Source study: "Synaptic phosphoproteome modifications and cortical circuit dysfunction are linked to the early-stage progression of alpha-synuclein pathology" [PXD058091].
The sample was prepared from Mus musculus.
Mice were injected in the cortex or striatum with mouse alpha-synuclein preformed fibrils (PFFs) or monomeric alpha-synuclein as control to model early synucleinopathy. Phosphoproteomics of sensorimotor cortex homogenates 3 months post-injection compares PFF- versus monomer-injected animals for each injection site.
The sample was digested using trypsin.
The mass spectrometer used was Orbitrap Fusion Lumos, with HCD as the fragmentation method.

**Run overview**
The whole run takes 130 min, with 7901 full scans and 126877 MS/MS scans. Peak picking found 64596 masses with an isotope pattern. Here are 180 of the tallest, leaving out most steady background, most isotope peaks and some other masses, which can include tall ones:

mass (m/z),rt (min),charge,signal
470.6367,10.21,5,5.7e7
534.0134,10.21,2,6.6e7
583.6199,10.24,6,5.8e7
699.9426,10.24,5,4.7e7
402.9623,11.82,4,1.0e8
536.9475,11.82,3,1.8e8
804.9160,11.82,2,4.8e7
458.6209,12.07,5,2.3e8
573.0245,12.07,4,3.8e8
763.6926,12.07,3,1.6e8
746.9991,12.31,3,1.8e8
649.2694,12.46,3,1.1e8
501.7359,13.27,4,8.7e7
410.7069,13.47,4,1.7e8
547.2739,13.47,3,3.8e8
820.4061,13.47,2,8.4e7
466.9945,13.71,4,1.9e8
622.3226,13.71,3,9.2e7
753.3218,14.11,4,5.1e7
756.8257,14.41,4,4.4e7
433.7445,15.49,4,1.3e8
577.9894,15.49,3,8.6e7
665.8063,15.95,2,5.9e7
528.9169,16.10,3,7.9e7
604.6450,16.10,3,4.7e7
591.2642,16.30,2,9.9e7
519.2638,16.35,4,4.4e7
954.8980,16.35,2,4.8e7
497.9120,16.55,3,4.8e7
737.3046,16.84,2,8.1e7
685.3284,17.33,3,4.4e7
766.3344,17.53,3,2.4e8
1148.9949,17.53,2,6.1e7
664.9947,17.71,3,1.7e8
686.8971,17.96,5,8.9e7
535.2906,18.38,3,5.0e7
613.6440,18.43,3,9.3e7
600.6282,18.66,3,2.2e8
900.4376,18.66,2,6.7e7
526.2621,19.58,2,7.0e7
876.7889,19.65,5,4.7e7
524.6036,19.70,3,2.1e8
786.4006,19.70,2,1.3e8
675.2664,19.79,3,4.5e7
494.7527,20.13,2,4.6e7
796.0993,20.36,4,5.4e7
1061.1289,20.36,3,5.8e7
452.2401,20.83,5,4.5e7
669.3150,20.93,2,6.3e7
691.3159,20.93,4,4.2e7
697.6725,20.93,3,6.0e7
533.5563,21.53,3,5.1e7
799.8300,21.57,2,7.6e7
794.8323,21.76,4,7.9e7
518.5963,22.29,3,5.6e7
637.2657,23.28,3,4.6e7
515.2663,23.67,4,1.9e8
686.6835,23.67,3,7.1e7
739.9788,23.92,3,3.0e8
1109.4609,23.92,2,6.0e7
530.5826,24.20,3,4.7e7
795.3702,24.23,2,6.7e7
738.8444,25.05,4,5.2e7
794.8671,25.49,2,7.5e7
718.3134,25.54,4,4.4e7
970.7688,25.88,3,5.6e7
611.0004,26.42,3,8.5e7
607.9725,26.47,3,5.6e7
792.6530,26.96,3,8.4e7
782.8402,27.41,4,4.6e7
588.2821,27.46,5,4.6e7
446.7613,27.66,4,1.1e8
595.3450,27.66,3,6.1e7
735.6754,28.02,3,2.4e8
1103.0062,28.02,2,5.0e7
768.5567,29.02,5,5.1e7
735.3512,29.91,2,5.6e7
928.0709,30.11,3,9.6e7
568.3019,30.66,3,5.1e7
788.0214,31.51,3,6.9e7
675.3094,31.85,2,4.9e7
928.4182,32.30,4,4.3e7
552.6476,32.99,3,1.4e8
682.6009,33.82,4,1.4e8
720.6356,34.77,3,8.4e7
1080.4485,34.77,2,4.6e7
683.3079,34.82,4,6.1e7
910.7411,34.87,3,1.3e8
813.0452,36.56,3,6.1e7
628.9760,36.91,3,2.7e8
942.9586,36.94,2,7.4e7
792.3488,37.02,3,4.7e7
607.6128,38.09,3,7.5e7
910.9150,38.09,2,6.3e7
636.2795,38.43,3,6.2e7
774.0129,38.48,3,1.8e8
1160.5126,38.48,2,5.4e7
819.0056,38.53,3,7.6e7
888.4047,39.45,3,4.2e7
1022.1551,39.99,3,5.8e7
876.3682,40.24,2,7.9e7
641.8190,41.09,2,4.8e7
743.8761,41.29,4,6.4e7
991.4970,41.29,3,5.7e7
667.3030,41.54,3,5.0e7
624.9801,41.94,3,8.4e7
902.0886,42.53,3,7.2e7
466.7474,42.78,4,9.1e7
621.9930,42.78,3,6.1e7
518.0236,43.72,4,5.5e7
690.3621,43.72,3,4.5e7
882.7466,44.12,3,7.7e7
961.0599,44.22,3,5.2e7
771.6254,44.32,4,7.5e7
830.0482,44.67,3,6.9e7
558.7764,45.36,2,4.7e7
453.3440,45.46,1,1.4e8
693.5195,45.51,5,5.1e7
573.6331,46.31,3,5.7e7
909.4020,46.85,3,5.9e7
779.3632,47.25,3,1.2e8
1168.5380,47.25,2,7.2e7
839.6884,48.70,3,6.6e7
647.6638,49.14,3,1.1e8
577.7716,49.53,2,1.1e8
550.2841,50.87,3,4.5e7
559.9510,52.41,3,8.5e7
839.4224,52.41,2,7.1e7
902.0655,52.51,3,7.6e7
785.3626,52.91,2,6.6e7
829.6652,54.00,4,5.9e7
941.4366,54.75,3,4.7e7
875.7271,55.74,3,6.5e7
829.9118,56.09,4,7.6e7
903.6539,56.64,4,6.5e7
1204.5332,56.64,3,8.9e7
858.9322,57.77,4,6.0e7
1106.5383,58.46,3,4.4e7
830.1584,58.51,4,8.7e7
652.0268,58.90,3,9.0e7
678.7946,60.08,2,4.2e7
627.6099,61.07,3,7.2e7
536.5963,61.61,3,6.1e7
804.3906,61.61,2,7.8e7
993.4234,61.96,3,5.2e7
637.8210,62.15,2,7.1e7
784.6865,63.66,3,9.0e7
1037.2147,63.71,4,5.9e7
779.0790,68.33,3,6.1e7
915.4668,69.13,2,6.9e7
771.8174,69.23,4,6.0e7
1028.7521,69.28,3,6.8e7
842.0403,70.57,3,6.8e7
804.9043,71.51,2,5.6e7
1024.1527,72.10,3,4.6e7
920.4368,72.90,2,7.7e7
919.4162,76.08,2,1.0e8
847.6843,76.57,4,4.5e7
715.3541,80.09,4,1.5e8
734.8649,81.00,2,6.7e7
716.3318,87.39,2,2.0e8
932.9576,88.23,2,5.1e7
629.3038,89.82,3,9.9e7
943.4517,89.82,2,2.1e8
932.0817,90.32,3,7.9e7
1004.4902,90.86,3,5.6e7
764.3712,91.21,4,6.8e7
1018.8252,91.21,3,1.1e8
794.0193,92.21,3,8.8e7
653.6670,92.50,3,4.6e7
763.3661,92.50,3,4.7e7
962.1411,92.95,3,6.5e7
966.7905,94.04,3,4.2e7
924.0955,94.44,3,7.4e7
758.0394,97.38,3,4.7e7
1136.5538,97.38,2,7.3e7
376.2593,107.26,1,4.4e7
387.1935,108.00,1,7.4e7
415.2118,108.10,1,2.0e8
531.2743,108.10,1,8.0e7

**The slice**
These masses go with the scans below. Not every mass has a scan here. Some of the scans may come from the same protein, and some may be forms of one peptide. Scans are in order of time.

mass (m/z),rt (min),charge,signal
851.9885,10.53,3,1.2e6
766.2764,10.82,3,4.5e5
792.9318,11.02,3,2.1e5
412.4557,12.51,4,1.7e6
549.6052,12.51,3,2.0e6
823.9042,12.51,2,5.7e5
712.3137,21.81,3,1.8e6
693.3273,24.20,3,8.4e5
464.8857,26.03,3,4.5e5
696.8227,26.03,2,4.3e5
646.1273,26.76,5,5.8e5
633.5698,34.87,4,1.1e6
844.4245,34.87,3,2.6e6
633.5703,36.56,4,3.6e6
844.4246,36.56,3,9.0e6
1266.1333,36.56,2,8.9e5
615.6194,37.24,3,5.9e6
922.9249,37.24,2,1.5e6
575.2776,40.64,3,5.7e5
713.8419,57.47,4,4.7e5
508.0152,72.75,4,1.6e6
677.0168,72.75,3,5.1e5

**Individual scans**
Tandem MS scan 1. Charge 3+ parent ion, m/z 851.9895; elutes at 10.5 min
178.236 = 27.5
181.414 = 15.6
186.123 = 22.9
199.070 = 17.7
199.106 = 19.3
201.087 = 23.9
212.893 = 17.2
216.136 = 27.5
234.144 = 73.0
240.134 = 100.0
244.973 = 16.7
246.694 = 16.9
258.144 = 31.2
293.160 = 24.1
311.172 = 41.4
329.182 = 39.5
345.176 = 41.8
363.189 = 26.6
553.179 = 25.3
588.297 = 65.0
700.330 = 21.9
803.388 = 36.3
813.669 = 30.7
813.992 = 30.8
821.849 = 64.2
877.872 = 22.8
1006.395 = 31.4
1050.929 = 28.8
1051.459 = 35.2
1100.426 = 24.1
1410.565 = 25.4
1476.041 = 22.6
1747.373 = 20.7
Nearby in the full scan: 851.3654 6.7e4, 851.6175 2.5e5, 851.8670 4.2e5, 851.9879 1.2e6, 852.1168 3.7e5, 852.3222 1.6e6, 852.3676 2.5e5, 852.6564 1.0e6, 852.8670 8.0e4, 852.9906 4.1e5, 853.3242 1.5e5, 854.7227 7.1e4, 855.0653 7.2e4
Match: EKAEEEGGSEEEGS[Phospho]DRS[Phospho]PQESK
Certainty: 0.70
Runners-up: EKAEEEGGS[Phospho]EEEGSDRS[Phospho]PQESK (confidence 0.20)
From: Neurofilament medium polypeptide (Nefm, P08553)
Peak assignments under the best match: 201.087 (AE internal), 216.136 (y2-H2O), 234.144 (y2), 240.134 (b2-H2O), 258.144 (b2), 311.172 (b3-H2O), 329.182 (b3), 345.176 (y3-H2O), 363.189 (y3), 588.297 (y5)

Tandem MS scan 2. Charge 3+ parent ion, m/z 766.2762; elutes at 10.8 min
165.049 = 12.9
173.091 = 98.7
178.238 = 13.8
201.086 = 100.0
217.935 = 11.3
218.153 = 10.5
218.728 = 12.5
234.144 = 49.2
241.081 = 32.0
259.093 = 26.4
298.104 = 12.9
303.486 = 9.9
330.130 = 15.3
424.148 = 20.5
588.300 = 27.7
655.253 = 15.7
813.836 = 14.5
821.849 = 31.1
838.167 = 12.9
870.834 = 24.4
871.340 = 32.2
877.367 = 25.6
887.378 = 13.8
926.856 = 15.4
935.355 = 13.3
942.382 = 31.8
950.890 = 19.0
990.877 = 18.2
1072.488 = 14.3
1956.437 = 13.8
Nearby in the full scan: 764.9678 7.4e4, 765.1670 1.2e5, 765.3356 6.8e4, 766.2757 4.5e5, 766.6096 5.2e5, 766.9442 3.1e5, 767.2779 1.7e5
Match: AEEEGGS[Phospho]EEEGSDRS[Phospho]PQESK
Certainty: 0.60
Runners-up: AEEEGGS[Phospho]EEEGS[Phospho]DRSPQESK (confidence 0.15); AEEEGGSEEEGS[Phospho]DRS[Phospho]PQESK (confidence 0.15)
From: Neurofilament medium polypeptide (Nefm, P08553)
Peak assignments under the best match: 173.091 (a2), 201.086 (b2), 234.144 (y2), 241.081 (EE-H2O internal), 259.093 (EE internal), 330.130 (b3), 588.300 (y5), 870.834 (y16-H3PO4++), 871.340 (y16-H3PO4++ iso1), 935.355 (y17-H3PO4++), 1072.488 (y10-H3PO4)

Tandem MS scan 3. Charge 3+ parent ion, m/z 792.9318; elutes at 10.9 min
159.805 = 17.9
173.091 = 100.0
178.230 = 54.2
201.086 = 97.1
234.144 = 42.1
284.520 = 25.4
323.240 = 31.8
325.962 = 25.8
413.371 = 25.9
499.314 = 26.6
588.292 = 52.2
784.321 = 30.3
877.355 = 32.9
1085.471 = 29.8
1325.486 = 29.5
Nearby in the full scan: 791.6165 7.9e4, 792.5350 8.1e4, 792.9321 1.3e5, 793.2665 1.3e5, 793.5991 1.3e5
Match: AEEEGGS[Phospho]EEEGS[Phospho]DRS[Phospho]PQESK
Certainty: 0.40
From: Neurofilament medium polypeptide (Nefm, P08553), if the peptide is right
Peak assignments: 173.091 (a2), 201.086 (b2), 234.144 (y2), 588.292 (y5)

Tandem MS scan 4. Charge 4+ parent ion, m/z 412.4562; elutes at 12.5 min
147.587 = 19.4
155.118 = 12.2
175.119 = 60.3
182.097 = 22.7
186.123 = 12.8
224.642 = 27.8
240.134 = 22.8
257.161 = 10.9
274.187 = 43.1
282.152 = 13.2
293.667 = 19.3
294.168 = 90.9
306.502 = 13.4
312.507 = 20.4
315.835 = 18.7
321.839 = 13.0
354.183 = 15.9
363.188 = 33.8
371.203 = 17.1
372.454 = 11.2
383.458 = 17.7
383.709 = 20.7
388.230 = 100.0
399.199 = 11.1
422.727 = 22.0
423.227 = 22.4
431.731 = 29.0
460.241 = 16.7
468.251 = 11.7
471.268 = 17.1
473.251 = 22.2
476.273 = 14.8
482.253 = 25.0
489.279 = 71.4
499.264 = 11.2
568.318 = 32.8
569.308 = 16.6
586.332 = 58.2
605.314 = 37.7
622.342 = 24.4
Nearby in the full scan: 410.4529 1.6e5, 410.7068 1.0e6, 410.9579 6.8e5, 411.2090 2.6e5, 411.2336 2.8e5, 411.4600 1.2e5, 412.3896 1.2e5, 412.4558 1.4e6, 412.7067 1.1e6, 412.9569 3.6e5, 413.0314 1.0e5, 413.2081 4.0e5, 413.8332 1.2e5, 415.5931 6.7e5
Match: RHS[Phospho]IEKETPTNVR
Certainty: 0.99
From: Protein spire homolog 1 (Spire1, Q52KF3)
Peak assignments: 147.587 (b2++), 175.119 (y1), 182.097 (b3-H3PO4++), 257.161 (y2-NH3), 274.187 (y2), 293.667 (y5++), 294.168 (b2), 363.188 (b3-H3PO4), 371.203 (y3-NH3), 388.230 (y3), 431.731 (b7-H3PO4++), 471.268 (y4-H2O), 476.273 (b4-H3PO4), 482.253 (b8-H3PO4++), 489.279 (y4), 568.318 (y5-H2O), 569.308 (y5-NH3), 586.332 (y5), 605.314 (b5-H3PO4)

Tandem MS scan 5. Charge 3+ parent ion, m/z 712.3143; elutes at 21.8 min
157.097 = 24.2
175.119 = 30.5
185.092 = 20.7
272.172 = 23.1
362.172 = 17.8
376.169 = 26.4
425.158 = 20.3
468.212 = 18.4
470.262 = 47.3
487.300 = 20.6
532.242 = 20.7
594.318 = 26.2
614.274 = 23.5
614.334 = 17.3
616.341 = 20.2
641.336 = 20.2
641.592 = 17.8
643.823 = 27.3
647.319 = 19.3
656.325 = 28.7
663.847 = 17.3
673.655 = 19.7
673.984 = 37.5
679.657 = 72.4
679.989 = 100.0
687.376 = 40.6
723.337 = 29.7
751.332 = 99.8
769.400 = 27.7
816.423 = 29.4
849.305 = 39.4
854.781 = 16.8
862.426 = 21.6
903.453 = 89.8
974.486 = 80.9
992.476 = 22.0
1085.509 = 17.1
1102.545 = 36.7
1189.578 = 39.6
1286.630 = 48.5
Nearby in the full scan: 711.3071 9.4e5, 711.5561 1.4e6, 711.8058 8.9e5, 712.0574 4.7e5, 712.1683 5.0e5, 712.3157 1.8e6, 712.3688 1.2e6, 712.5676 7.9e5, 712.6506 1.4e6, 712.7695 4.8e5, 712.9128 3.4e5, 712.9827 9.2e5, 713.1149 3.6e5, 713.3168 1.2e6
Match: RMS[Phospho]QEHPSQASEAELAQR
Certainty: 0.99
From: Lysosomal-trafficking regulator (Lyst, P97412)
Peak assignments: 157.097 (PS-CO internal), 175.119 (y1), 185.092 (PS internal), 376.169 (b6-H3PO4++), 425.158 (b6++), 468.212 (b8-H3PO4++), 487.300 (y4), 532.242 (b9-H3PO4++), 614.274 (b5-H3PO4), 616.341 (y5), 643.823 (y12++), 679.657 (precursor-H3PO4+++), 679.989 (precursor-H3PO4+++ iso1), 687.376 (y6), 751.332 (b6-H3PO4), 816.423 (y7), 849.305 (b6), 903.453 (y8), 974.486 (y9), 1085.509 (y10-NH3), 1102.545 (y10), 1189.578 (y11), 1286.630 (y12)

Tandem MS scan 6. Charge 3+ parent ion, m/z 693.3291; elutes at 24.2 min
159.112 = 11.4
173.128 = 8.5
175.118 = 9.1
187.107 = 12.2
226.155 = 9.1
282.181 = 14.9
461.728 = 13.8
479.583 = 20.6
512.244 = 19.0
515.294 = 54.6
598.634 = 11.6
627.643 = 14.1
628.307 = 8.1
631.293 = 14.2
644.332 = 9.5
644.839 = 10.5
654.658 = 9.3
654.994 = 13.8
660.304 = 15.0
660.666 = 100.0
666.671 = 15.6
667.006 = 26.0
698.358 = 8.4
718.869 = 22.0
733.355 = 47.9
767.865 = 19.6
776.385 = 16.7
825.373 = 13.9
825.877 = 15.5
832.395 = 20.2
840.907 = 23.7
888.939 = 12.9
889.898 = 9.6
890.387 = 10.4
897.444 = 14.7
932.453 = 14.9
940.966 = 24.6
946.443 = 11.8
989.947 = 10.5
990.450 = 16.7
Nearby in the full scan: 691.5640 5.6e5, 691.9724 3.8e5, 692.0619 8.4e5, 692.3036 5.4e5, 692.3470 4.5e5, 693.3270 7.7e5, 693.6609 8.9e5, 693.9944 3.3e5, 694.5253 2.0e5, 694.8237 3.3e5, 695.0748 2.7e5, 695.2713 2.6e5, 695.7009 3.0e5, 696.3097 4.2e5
Match: VSLEN[Deamidated]GEAPRERGS[Phospho]PVSGR
Certainty: 0.80
From: Brefeldin A-inhibited guanine nucleotide-exchange protein 2 (Arfgef2, A2A5R2), if the peptide is right
Peak assignments: 159.112 (a2), 175.118 (y1), 187.107 (b2), 282.181 (b3-H2O), 515.294 (y5), 631.293 (y17+++), 660.304 (y18+++), 660.666 (precursor-H3PO4+++), 718.869 (y14-H3PO4++), 733.355 (b14-H3PO4++), 767.865 (y14++), 776.385 (y15-H3PO4++), 825.373 (y15++), 825.877 (y15++ iso1), 840.907 (y16-H3PO4++), 889.898 (y16++), 897.444 (y17-H3PO4++), 940.966 (y18-H3PO4++), 946.443 (y17++), 989.947 (y18++), 990.450 (y18++ iso1)

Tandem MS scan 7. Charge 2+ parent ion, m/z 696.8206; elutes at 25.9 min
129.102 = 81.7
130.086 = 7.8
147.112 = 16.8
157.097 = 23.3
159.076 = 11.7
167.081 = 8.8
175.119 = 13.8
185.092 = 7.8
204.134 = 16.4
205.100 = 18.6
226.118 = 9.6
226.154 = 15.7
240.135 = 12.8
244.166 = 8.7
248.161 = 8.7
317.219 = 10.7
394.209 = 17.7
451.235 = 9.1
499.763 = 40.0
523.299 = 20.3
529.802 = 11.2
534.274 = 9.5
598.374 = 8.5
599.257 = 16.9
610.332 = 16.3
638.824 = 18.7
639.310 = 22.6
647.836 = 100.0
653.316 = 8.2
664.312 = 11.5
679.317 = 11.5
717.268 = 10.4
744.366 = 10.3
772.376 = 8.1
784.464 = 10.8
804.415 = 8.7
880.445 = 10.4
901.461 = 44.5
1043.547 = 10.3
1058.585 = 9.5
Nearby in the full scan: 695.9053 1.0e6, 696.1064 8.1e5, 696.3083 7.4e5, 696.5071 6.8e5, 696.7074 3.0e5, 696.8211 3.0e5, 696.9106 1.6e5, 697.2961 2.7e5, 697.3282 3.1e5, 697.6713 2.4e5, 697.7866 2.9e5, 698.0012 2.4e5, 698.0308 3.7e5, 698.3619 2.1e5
Match: GGLS[Phospho]PPGHSPGPPR
Certainty: 0.90
From: Potassium/sodium hyperpolarization-activated cyclic nucleotide-gated channel 4 (Hcn4, O70507)
Peak assignments: 157.097 (SP-CO internal), 167.081 (SP-H2O internal), 175.119 (y1), 185.092 (SP internal), 394.209 (b5-H3PO4), 451.235 (y9++), 499.763 (y10++), 523.299 (y5), 534.274 (y11-H3PO4++), 610.332 (y6), 647.836 (precursor-H3PO4++), 772.376 (b9-H3PO4), 804.415 (y8), 901.461 (y9)

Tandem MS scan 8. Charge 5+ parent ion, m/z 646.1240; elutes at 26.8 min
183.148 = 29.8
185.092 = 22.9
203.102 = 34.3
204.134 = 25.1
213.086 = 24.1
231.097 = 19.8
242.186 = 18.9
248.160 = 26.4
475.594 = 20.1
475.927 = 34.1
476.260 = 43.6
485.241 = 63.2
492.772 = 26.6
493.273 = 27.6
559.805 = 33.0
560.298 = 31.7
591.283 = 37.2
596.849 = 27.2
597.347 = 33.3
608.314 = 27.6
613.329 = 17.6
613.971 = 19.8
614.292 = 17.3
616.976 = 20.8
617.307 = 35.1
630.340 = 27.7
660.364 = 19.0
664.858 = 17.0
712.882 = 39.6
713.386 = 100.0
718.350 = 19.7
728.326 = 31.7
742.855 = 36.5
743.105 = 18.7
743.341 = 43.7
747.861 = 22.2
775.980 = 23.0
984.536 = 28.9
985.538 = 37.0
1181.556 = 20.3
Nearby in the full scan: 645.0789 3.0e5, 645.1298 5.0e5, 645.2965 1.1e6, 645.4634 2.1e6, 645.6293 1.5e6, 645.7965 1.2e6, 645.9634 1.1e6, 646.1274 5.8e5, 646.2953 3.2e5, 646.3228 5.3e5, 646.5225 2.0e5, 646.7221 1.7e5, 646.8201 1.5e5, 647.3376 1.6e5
Match: not identified

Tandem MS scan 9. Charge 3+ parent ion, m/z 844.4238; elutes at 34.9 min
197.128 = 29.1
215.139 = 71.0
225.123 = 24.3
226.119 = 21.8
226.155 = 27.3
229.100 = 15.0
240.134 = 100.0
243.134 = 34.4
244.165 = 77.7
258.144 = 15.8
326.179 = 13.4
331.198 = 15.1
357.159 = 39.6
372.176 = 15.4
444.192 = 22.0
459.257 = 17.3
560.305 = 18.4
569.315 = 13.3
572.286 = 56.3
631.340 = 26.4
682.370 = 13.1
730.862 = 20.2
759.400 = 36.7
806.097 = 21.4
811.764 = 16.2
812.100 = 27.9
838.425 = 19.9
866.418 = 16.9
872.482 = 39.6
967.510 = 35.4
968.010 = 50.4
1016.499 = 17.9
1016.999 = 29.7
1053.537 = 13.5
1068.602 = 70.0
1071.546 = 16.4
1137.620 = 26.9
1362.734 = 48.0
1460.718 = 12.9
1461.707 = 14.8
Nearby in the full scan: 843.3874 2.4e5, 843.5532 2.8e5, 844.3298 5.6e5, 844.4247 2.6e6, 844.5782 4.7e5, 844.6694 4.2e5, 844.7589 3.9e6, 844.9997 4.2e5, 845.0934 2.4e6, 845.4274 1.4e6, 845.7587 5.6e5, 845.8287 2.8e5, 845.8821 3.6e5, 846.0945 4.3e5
Match: ELEKPMQSKPQS[Phospho]PVIQATAGSPK
Certainty: 0.99
From: Brefeldin A-inhibited guanine nucleotide-exchange protein 2 (Arfgef2, A2A5R2)
Peak assignments: 197.128 (PV internal), 215.139 (a2), 225.123 (b2-H2O), 226.119 (PQ internal), 226.155 (y2-H2O), 229.100 (PM internal), 240.134 (EK-H2O internal), 243.134 (b2), 244.165 (y2), 258.144 (EK internal), 331.198 (y3), 357.159 (PMQ internal), 372.176 (b3), 444.192 (PMQS internal), 459.257 (y5), 560.305 (y6), 569.315 (y12-H3PO4++), 572.286 (PMQSK internal), 631.340 (y7), 730.862 (y14++), 759.400 (y8), 811.764 (precursor-H3PO4+++), 812.100 (precursor-H3PO4+++ iso1), 838.425 (y16++), 872.482 (y9), 967.510 (y19-H3PO4++), 968.010 (y19-H3PO4++ iso1), 1016.499 (y19++), 1016.999 (y19++ iso1), 1053.537 (b9-H2O), 1068.602 (y11), 1071.546 (b9), 1137.620 (y12-H3PO4), 1362.734 (y14-H3PO4), 1460.718 (y14)

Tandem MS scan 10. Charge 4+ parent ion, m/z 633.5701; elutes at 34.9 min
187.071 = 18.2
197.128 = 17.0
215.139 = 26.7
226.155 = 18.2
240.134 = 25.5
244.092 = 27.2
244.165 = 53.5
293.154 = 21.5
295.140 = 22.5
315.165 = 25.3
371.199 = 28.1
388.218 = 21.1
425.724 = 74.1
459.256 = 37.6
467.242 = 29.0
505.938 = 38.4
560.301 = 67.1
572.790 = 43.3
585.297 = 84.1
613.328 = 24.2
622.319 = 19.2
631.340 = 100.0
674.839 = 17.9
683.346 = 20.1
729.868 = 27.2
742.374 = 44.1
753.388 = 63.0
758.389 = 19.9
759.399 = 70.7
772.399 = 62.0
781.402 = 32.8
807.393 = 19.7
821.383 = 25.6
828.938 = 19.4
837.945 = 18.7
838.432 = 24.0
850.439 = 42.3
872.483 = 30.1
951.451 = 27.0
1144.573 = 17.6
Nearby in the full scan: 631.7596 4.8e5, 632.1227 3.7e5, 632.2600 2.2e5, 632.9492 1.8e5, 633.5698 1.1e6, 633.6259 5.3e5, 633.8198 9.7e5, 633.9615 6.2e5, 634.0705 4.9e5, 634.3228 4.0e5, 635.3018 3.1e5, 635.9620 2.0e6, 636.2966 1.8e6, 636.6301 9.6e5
Same neutral mass as scan 9, at another charge and at about the same time. Recurring here: that scan's y2, y5, y6, y7, y8 and y9.
Match: ELEKPMQSKPQS[Phospho]PVIQATAGSPK
Certainty: 0.60
Runners-up: ELEKPMQS[Phospho]KPQSPVIQATAGSPK (confidence 0.30)
From: Brefeldin A-inhibited guanine nucleotide-exchange protein 2 (Arfgef2, A2A5R2)
Peak assignments under the best match: 197.128 (PV internal), 215.139 (a2), 226.155 (y2-H2O), 244.165 (y2), 388.218 (y4), 459.256 (y5), 560.301 (y6), 613.328 (y7-H2O), 631.340 (y7), 683.346 (b12-H3PO4++), 742.374 (y8-NH3), 759.399 (y8), 781.402 (b14-H3PO4++), 821.383 (b14-H2O++), 837.945 (b15-H3PO4++), 872.483 (y9)

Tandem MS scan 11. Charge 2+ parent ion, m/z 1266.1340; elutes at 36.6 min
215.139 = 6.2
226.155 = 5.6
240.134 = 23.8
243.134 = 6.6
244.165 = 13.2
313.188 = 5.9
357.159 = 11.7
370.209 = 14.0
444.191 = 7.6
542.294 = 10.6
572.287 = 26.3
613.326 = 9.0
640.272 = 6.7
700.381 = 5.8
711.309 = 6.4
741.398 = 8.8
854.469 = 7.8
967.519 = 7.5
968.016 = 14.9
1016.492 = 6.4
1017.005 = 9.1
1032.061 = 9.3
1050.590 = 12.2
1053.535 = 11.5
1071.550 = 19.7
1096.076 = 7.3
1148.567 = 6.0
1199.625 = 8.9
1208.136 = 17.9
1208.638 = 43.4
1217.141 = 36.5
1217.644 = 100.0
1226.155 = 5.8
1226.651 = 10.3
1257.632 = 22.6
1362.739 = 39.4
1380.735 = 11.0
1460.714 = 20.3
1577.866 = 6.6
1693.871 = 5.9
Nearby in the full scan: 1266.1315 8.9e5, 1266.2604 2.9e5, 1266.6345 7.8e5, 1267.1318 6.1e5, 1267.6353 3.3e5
Same neutral mass as scan 9, at another charge, but 2 min later. A modification may sit on another residue here, which would move the fragments between the two sites. Recurring here: scan 9's b2, b9, y2, y14 and y19++.
Match: ELEKPMQSKPQSPVIQATAGS[Phospho]PK
Certainty: 0.98
From: Brefeldin A-inhibited guanine nucleotide-exchange protein 2 (Arfgef2, A2A5R2)
Peak assignments: 215.139 (a2), 226.155 (y2-H2O), 243.134 (b2), 244.165 (y2), 313.188 (y3-H3PO4), 357.159 (PMQ internal), 370.209 (y4-H3PO4), 444.191 (PMQS internal), 542.294 (y6-H3PO4), 572.287 (PMQSK internal), 613.326 (y7-H3PO4), 640.272 (y6), 711.309 (y7), 741.398 (y8-H3PO4), 854.469 (y9-H3PO4), 967.519 (y19-H3PO4++), 968.016 (y19-H3PO4++ iso1), 1016.492 (y19++), 1050.590 (y11-H3PO4), 1053.535 (b9-H2O), 1071.550 (b9), 1096.076 (y21-H3PO4++), 1148.567 (y11), 1217.141 (precursor-H3PO4++), 1217.644 (precursor-H3PO4++ iso1), 1257.632 (precursor-NH3++), 1362.739 (y14-H3PO4), 1460.714 (y14), 1577.866 (y16-H3PO4)

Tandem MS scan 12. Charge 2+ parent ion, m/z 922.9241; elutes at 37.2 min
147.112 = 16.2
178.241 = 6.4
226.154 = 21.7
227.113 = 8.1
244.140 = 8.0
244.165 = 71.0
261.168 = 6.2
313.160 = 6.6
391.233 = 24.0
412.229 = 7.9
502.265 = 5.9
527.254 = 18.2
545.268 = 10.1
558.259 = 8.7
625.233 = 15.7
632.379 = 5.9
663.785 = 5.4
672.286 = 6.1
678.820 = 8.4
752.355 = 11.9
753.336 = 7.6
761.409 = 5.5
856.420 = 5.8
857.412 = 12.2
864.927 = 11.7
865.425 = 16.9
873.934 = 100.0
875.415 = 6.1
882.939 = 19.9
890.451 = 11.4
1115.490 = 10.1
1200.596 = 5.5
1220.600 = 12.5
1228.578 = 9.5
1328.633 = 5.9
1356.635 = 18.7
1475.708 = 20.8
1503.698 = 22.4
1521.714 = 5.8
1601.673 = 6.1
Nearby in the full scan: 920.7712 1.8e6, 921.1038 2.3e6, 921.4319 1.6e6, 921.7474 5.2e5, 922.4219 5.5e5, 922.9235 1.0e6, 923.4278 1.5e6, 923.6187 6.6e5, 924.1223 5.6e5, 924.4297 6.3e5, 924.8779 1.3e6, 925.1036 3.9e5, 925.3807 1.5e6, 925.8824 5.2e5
Match: SRS[Phospho]VDKSDEELQFPK
Certainty: 0.95
From: Protein spire homolog 1 (Spire1, Q52KF3)
Peak assignments: 147.112 (y1), 226.154 (y2-H2O), 227.113 (b2-NH3), 244.140 (b2), 244.165 (y2), 313.160 (b3-H3PO4), 391.233 (y3), 412.229 (b4-H3PO4), 502.265 (y4-NH3), 527.254 (b5-H3PO4), 558.259 (b10-H3PO4++), 625.233 (b5), 632.379 (y5), 663.785 (b11++), 678.820 (b12-H3PO4++), 752.355 (b13-H3PO4++), 753.336 (b6), 761.409 (y6), 857.412 (b8-H3PO4), 873.934 (precursor-H3PO4++), 890.451 (y7), 1115.490 (b10-H3PO4), 1220.600 (y10), 1228.578 (b11-H3PO4), 1356.635 (b12-H3PO4), 1503.698 (b13-H3PO4), 1601.673 (b13)

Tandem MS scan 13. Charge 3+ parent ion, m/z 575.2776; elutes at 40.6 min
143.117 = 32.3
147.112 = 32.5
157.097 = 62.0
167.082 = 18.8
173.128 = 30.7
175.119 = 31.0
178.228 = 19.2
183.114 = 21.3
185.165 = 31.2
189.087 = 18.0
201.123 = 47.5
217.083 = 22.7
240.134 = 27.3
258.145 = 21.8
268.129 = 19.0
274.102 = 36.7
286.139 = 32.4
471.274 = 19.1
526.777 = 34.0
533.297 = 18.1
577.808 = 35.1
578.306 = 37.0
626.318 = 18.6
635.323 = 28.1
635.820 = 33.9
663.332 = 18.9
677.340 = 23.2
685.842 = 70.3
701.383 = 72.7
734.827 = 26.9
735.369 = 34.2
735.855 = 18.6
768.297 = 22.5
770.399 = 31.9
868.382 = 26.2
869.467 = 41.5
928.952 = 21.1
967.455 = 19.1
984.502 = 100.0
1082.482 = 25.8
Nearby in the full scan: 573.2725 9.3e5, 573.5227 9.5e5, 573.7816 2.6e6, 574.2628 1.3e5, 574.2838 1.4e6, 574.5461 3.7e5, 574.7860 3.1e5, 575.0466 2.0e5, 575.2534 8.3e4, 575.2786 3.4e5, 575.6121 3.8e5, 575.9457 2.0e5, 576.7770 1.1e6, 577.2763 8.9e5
Match: GVVTN[Deamidated]GLDVS[Phospho]PAEEKK
Certainty: 0.90
From: Neurofilament medium polypeptide (Nefm, P08553)
Peak assignments: 147.112 (y1), 157.097 (b2), 173.128 (VT-CO internal), 183.114 (VT-H2O internal), 189.087 (TN[Deamidated]-CO internal), 201.123 (VT internal), 217.083 (TN[Deamidated] internal), 258.145 (y4-H2O++), 274.102 (TN[Deamidated]G internal), 286.139 (N[Deamidated]GL internal), 533.297 (y4), 577.808 (y11-H3PO4++), 578.306 (y11-H3PO4++ iso1), 635.323 (y12-H3PO4++), 635.820 (y12-H3PO4++ iso1), 685.842 (y13-H3PO4++), 701.383 (y6), 734.827 (y13++), 735.369 (y14-H3PO4++), 770.399 (y7-H3PO4), 868.382 (y7), 869.467 (y8-H3PO4), 967.455 (y8), 984.502 (y9-H3PO4), 1082.482 (y9)

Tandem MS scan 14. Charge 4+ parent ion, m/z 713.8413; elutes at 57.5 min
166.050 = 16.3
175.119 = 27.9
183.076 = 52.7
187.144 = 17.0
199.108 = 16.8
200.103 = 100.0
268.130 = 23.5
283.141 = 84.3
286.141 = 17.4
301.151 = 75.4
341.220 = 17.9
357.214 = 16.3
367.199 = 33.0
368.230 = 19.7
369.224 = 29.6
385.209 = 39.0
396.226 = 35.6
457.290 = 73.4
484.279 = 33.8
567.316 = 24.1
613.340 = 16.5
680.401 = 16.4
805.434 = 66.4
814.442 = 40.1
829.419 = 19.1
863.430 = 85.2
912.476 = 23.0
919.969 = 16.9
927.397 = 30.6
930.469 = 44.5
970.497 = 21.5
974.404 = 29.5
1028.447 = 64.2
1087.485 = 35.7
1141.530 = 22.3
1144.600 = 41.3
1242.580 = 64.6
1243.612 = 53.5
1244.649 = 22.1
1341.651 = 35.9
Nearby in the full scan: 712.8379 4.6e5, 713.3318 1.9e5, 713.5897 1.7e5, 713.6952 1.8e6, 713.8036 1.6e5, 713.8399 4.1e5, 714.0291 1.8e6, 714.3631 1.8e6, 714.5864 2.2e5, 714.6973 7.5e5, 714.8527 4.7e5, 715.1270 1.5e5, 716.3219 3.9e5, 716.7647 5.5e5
Match: unassigned

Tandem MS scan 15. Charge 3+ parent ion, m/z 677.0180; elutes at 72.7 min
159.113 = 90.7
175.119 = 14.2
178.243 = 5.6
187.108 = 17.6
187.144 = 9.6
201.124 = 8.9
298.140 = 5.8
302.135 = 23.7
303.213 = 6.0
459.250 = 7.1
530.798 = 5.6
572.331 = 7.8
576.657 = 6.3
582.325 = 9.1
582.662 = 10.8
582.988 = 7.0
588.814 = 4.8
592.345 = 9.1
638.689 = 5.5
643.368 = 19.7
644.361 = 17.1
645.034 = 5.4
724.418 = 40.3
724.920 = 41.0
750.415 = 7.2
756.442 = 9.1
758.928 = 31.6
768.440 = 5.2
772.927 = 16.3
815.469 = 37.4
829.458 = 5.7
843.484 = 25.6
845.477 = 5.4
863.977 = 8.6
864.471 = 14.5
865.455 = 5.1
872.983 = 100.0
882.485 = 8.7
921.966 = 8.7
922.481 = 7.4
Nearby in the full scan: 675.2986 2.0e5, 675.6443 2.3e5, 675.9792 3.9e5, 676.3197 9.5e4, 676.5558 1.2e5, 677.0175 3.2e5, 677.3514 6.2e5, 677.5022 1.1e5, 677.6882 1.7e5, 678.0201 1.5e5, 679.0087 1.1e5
Match: SVDIS[Phospho]PTRLHSLALHFR
Certainty: 0.99
From: FERM domain-containing protein 4A (Frmd4a, Q8BIE6)
Peak assignments: 159.113 (a2), 175.119 (y1), 187.108 (b2), 201.124 (SL internal), 302.135 (b3), 459.250 (y3), 572.331 (y4), 643.368 (y5), 644.361 (precursor-H3PO4+++), 724.418 (y12++), 724.920 (y12++ iso1), 758.928 (y13-H3PO4++), 815.469 (y14-H3PO4++), 843.484 (y7), 872.983 (y15-H3PO4++), 921.966 (y15++)

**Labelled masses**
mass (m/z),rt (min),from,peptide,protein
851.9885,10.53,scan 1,EKAEEEGGSEEEGS[Phospho]DRS[Phospho]PQESK (site uncertain),Nefm
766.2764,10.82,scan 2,AEEEGGS[Phospho]EEEGSDRS[Phospho]PQESK (site uncertain),Nefm
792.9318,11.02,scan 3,AEEEGGS[Phospho]EEEGS[Phospho]DRS[Phospho]PQESK (only a guess),"Nefm, if the peptide is right"
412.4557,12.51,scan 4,RHS[Phospho]IEKETPTNVR,Spire1
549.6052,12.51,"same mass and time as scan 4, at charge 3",RHS[Phospho]IEKETPTNVR,Spire1
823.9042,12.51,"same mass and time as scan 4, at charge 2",RHS[Phospho]IEKETPTNVR,Spire1
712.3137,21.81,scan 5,RMS[Phospho]QEHPSQASEAELAQR,Lyst
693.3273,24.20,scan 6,VSLEN[Deamidated]GEAPRERGS[Phospho]PVSGR (uncertain),"Arfgef2, if the peptide is right"
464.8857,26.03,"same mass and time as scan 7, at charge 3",GGLS[Phospho]PPGHSPGPPR,Hcn4
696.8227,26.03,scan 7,GGLS[Phospho]PPGHSPGPPR,Hcn4
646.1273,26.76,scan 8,unassigned,-
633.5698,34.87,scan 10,ELEKPMQSKPQS[Phospho]PVIQATAGSPK (site uncertain),Arfgef2
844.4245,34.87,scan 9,ELEKPMQSKPQS[Phospho]PVIQATAGSPK,Arfgef2
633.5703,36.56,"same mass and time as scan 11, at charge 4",ELEKPMQSKPQSPVIQATAGS[Phospho]PK,Arfgef2
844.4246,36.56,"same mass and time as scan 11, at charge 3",ELEKPMQSKPQSPVIQATAGS[Phospho]PK,Arfgef2
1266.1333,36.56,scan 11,ELEKPMQSKPQSPVIQATAGS[Phospho]PK,Arfgef2
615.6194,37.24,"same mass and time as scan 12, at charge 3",SRS[Phospho]VDKSDEELQFPK,Spire1
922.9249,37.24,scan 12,SRS[Phospho]VDKSDEELQFPK,Spire1
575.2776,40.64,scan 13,GVVTN[Deamidated]GLDVS[Phospho]PAEEKK,Nefm
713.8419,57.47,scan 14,unassigned,-
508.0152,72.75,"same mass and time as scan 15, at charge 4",SVDIS[Phospho]PTRLHSLALHFR,Frmd4a
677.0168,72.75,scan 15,SVDIS[Phospho]PTRLHSLALHFR,Frmd4a

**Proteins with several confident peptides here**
- Scans 1, 2 and 13: 3 peptides of Neurofilament medium polypeptide (Nefm, P08553). These scans cover residues 707-728 and 760-775 of its 848 residues. Scan 3 may belong here too.
- Scans 4 and 12: 2 peptides of Protein spire homolog 1 (Spire1, Q52KF3). These scans cover residues 363-375 and 518-532 of its 598 residues.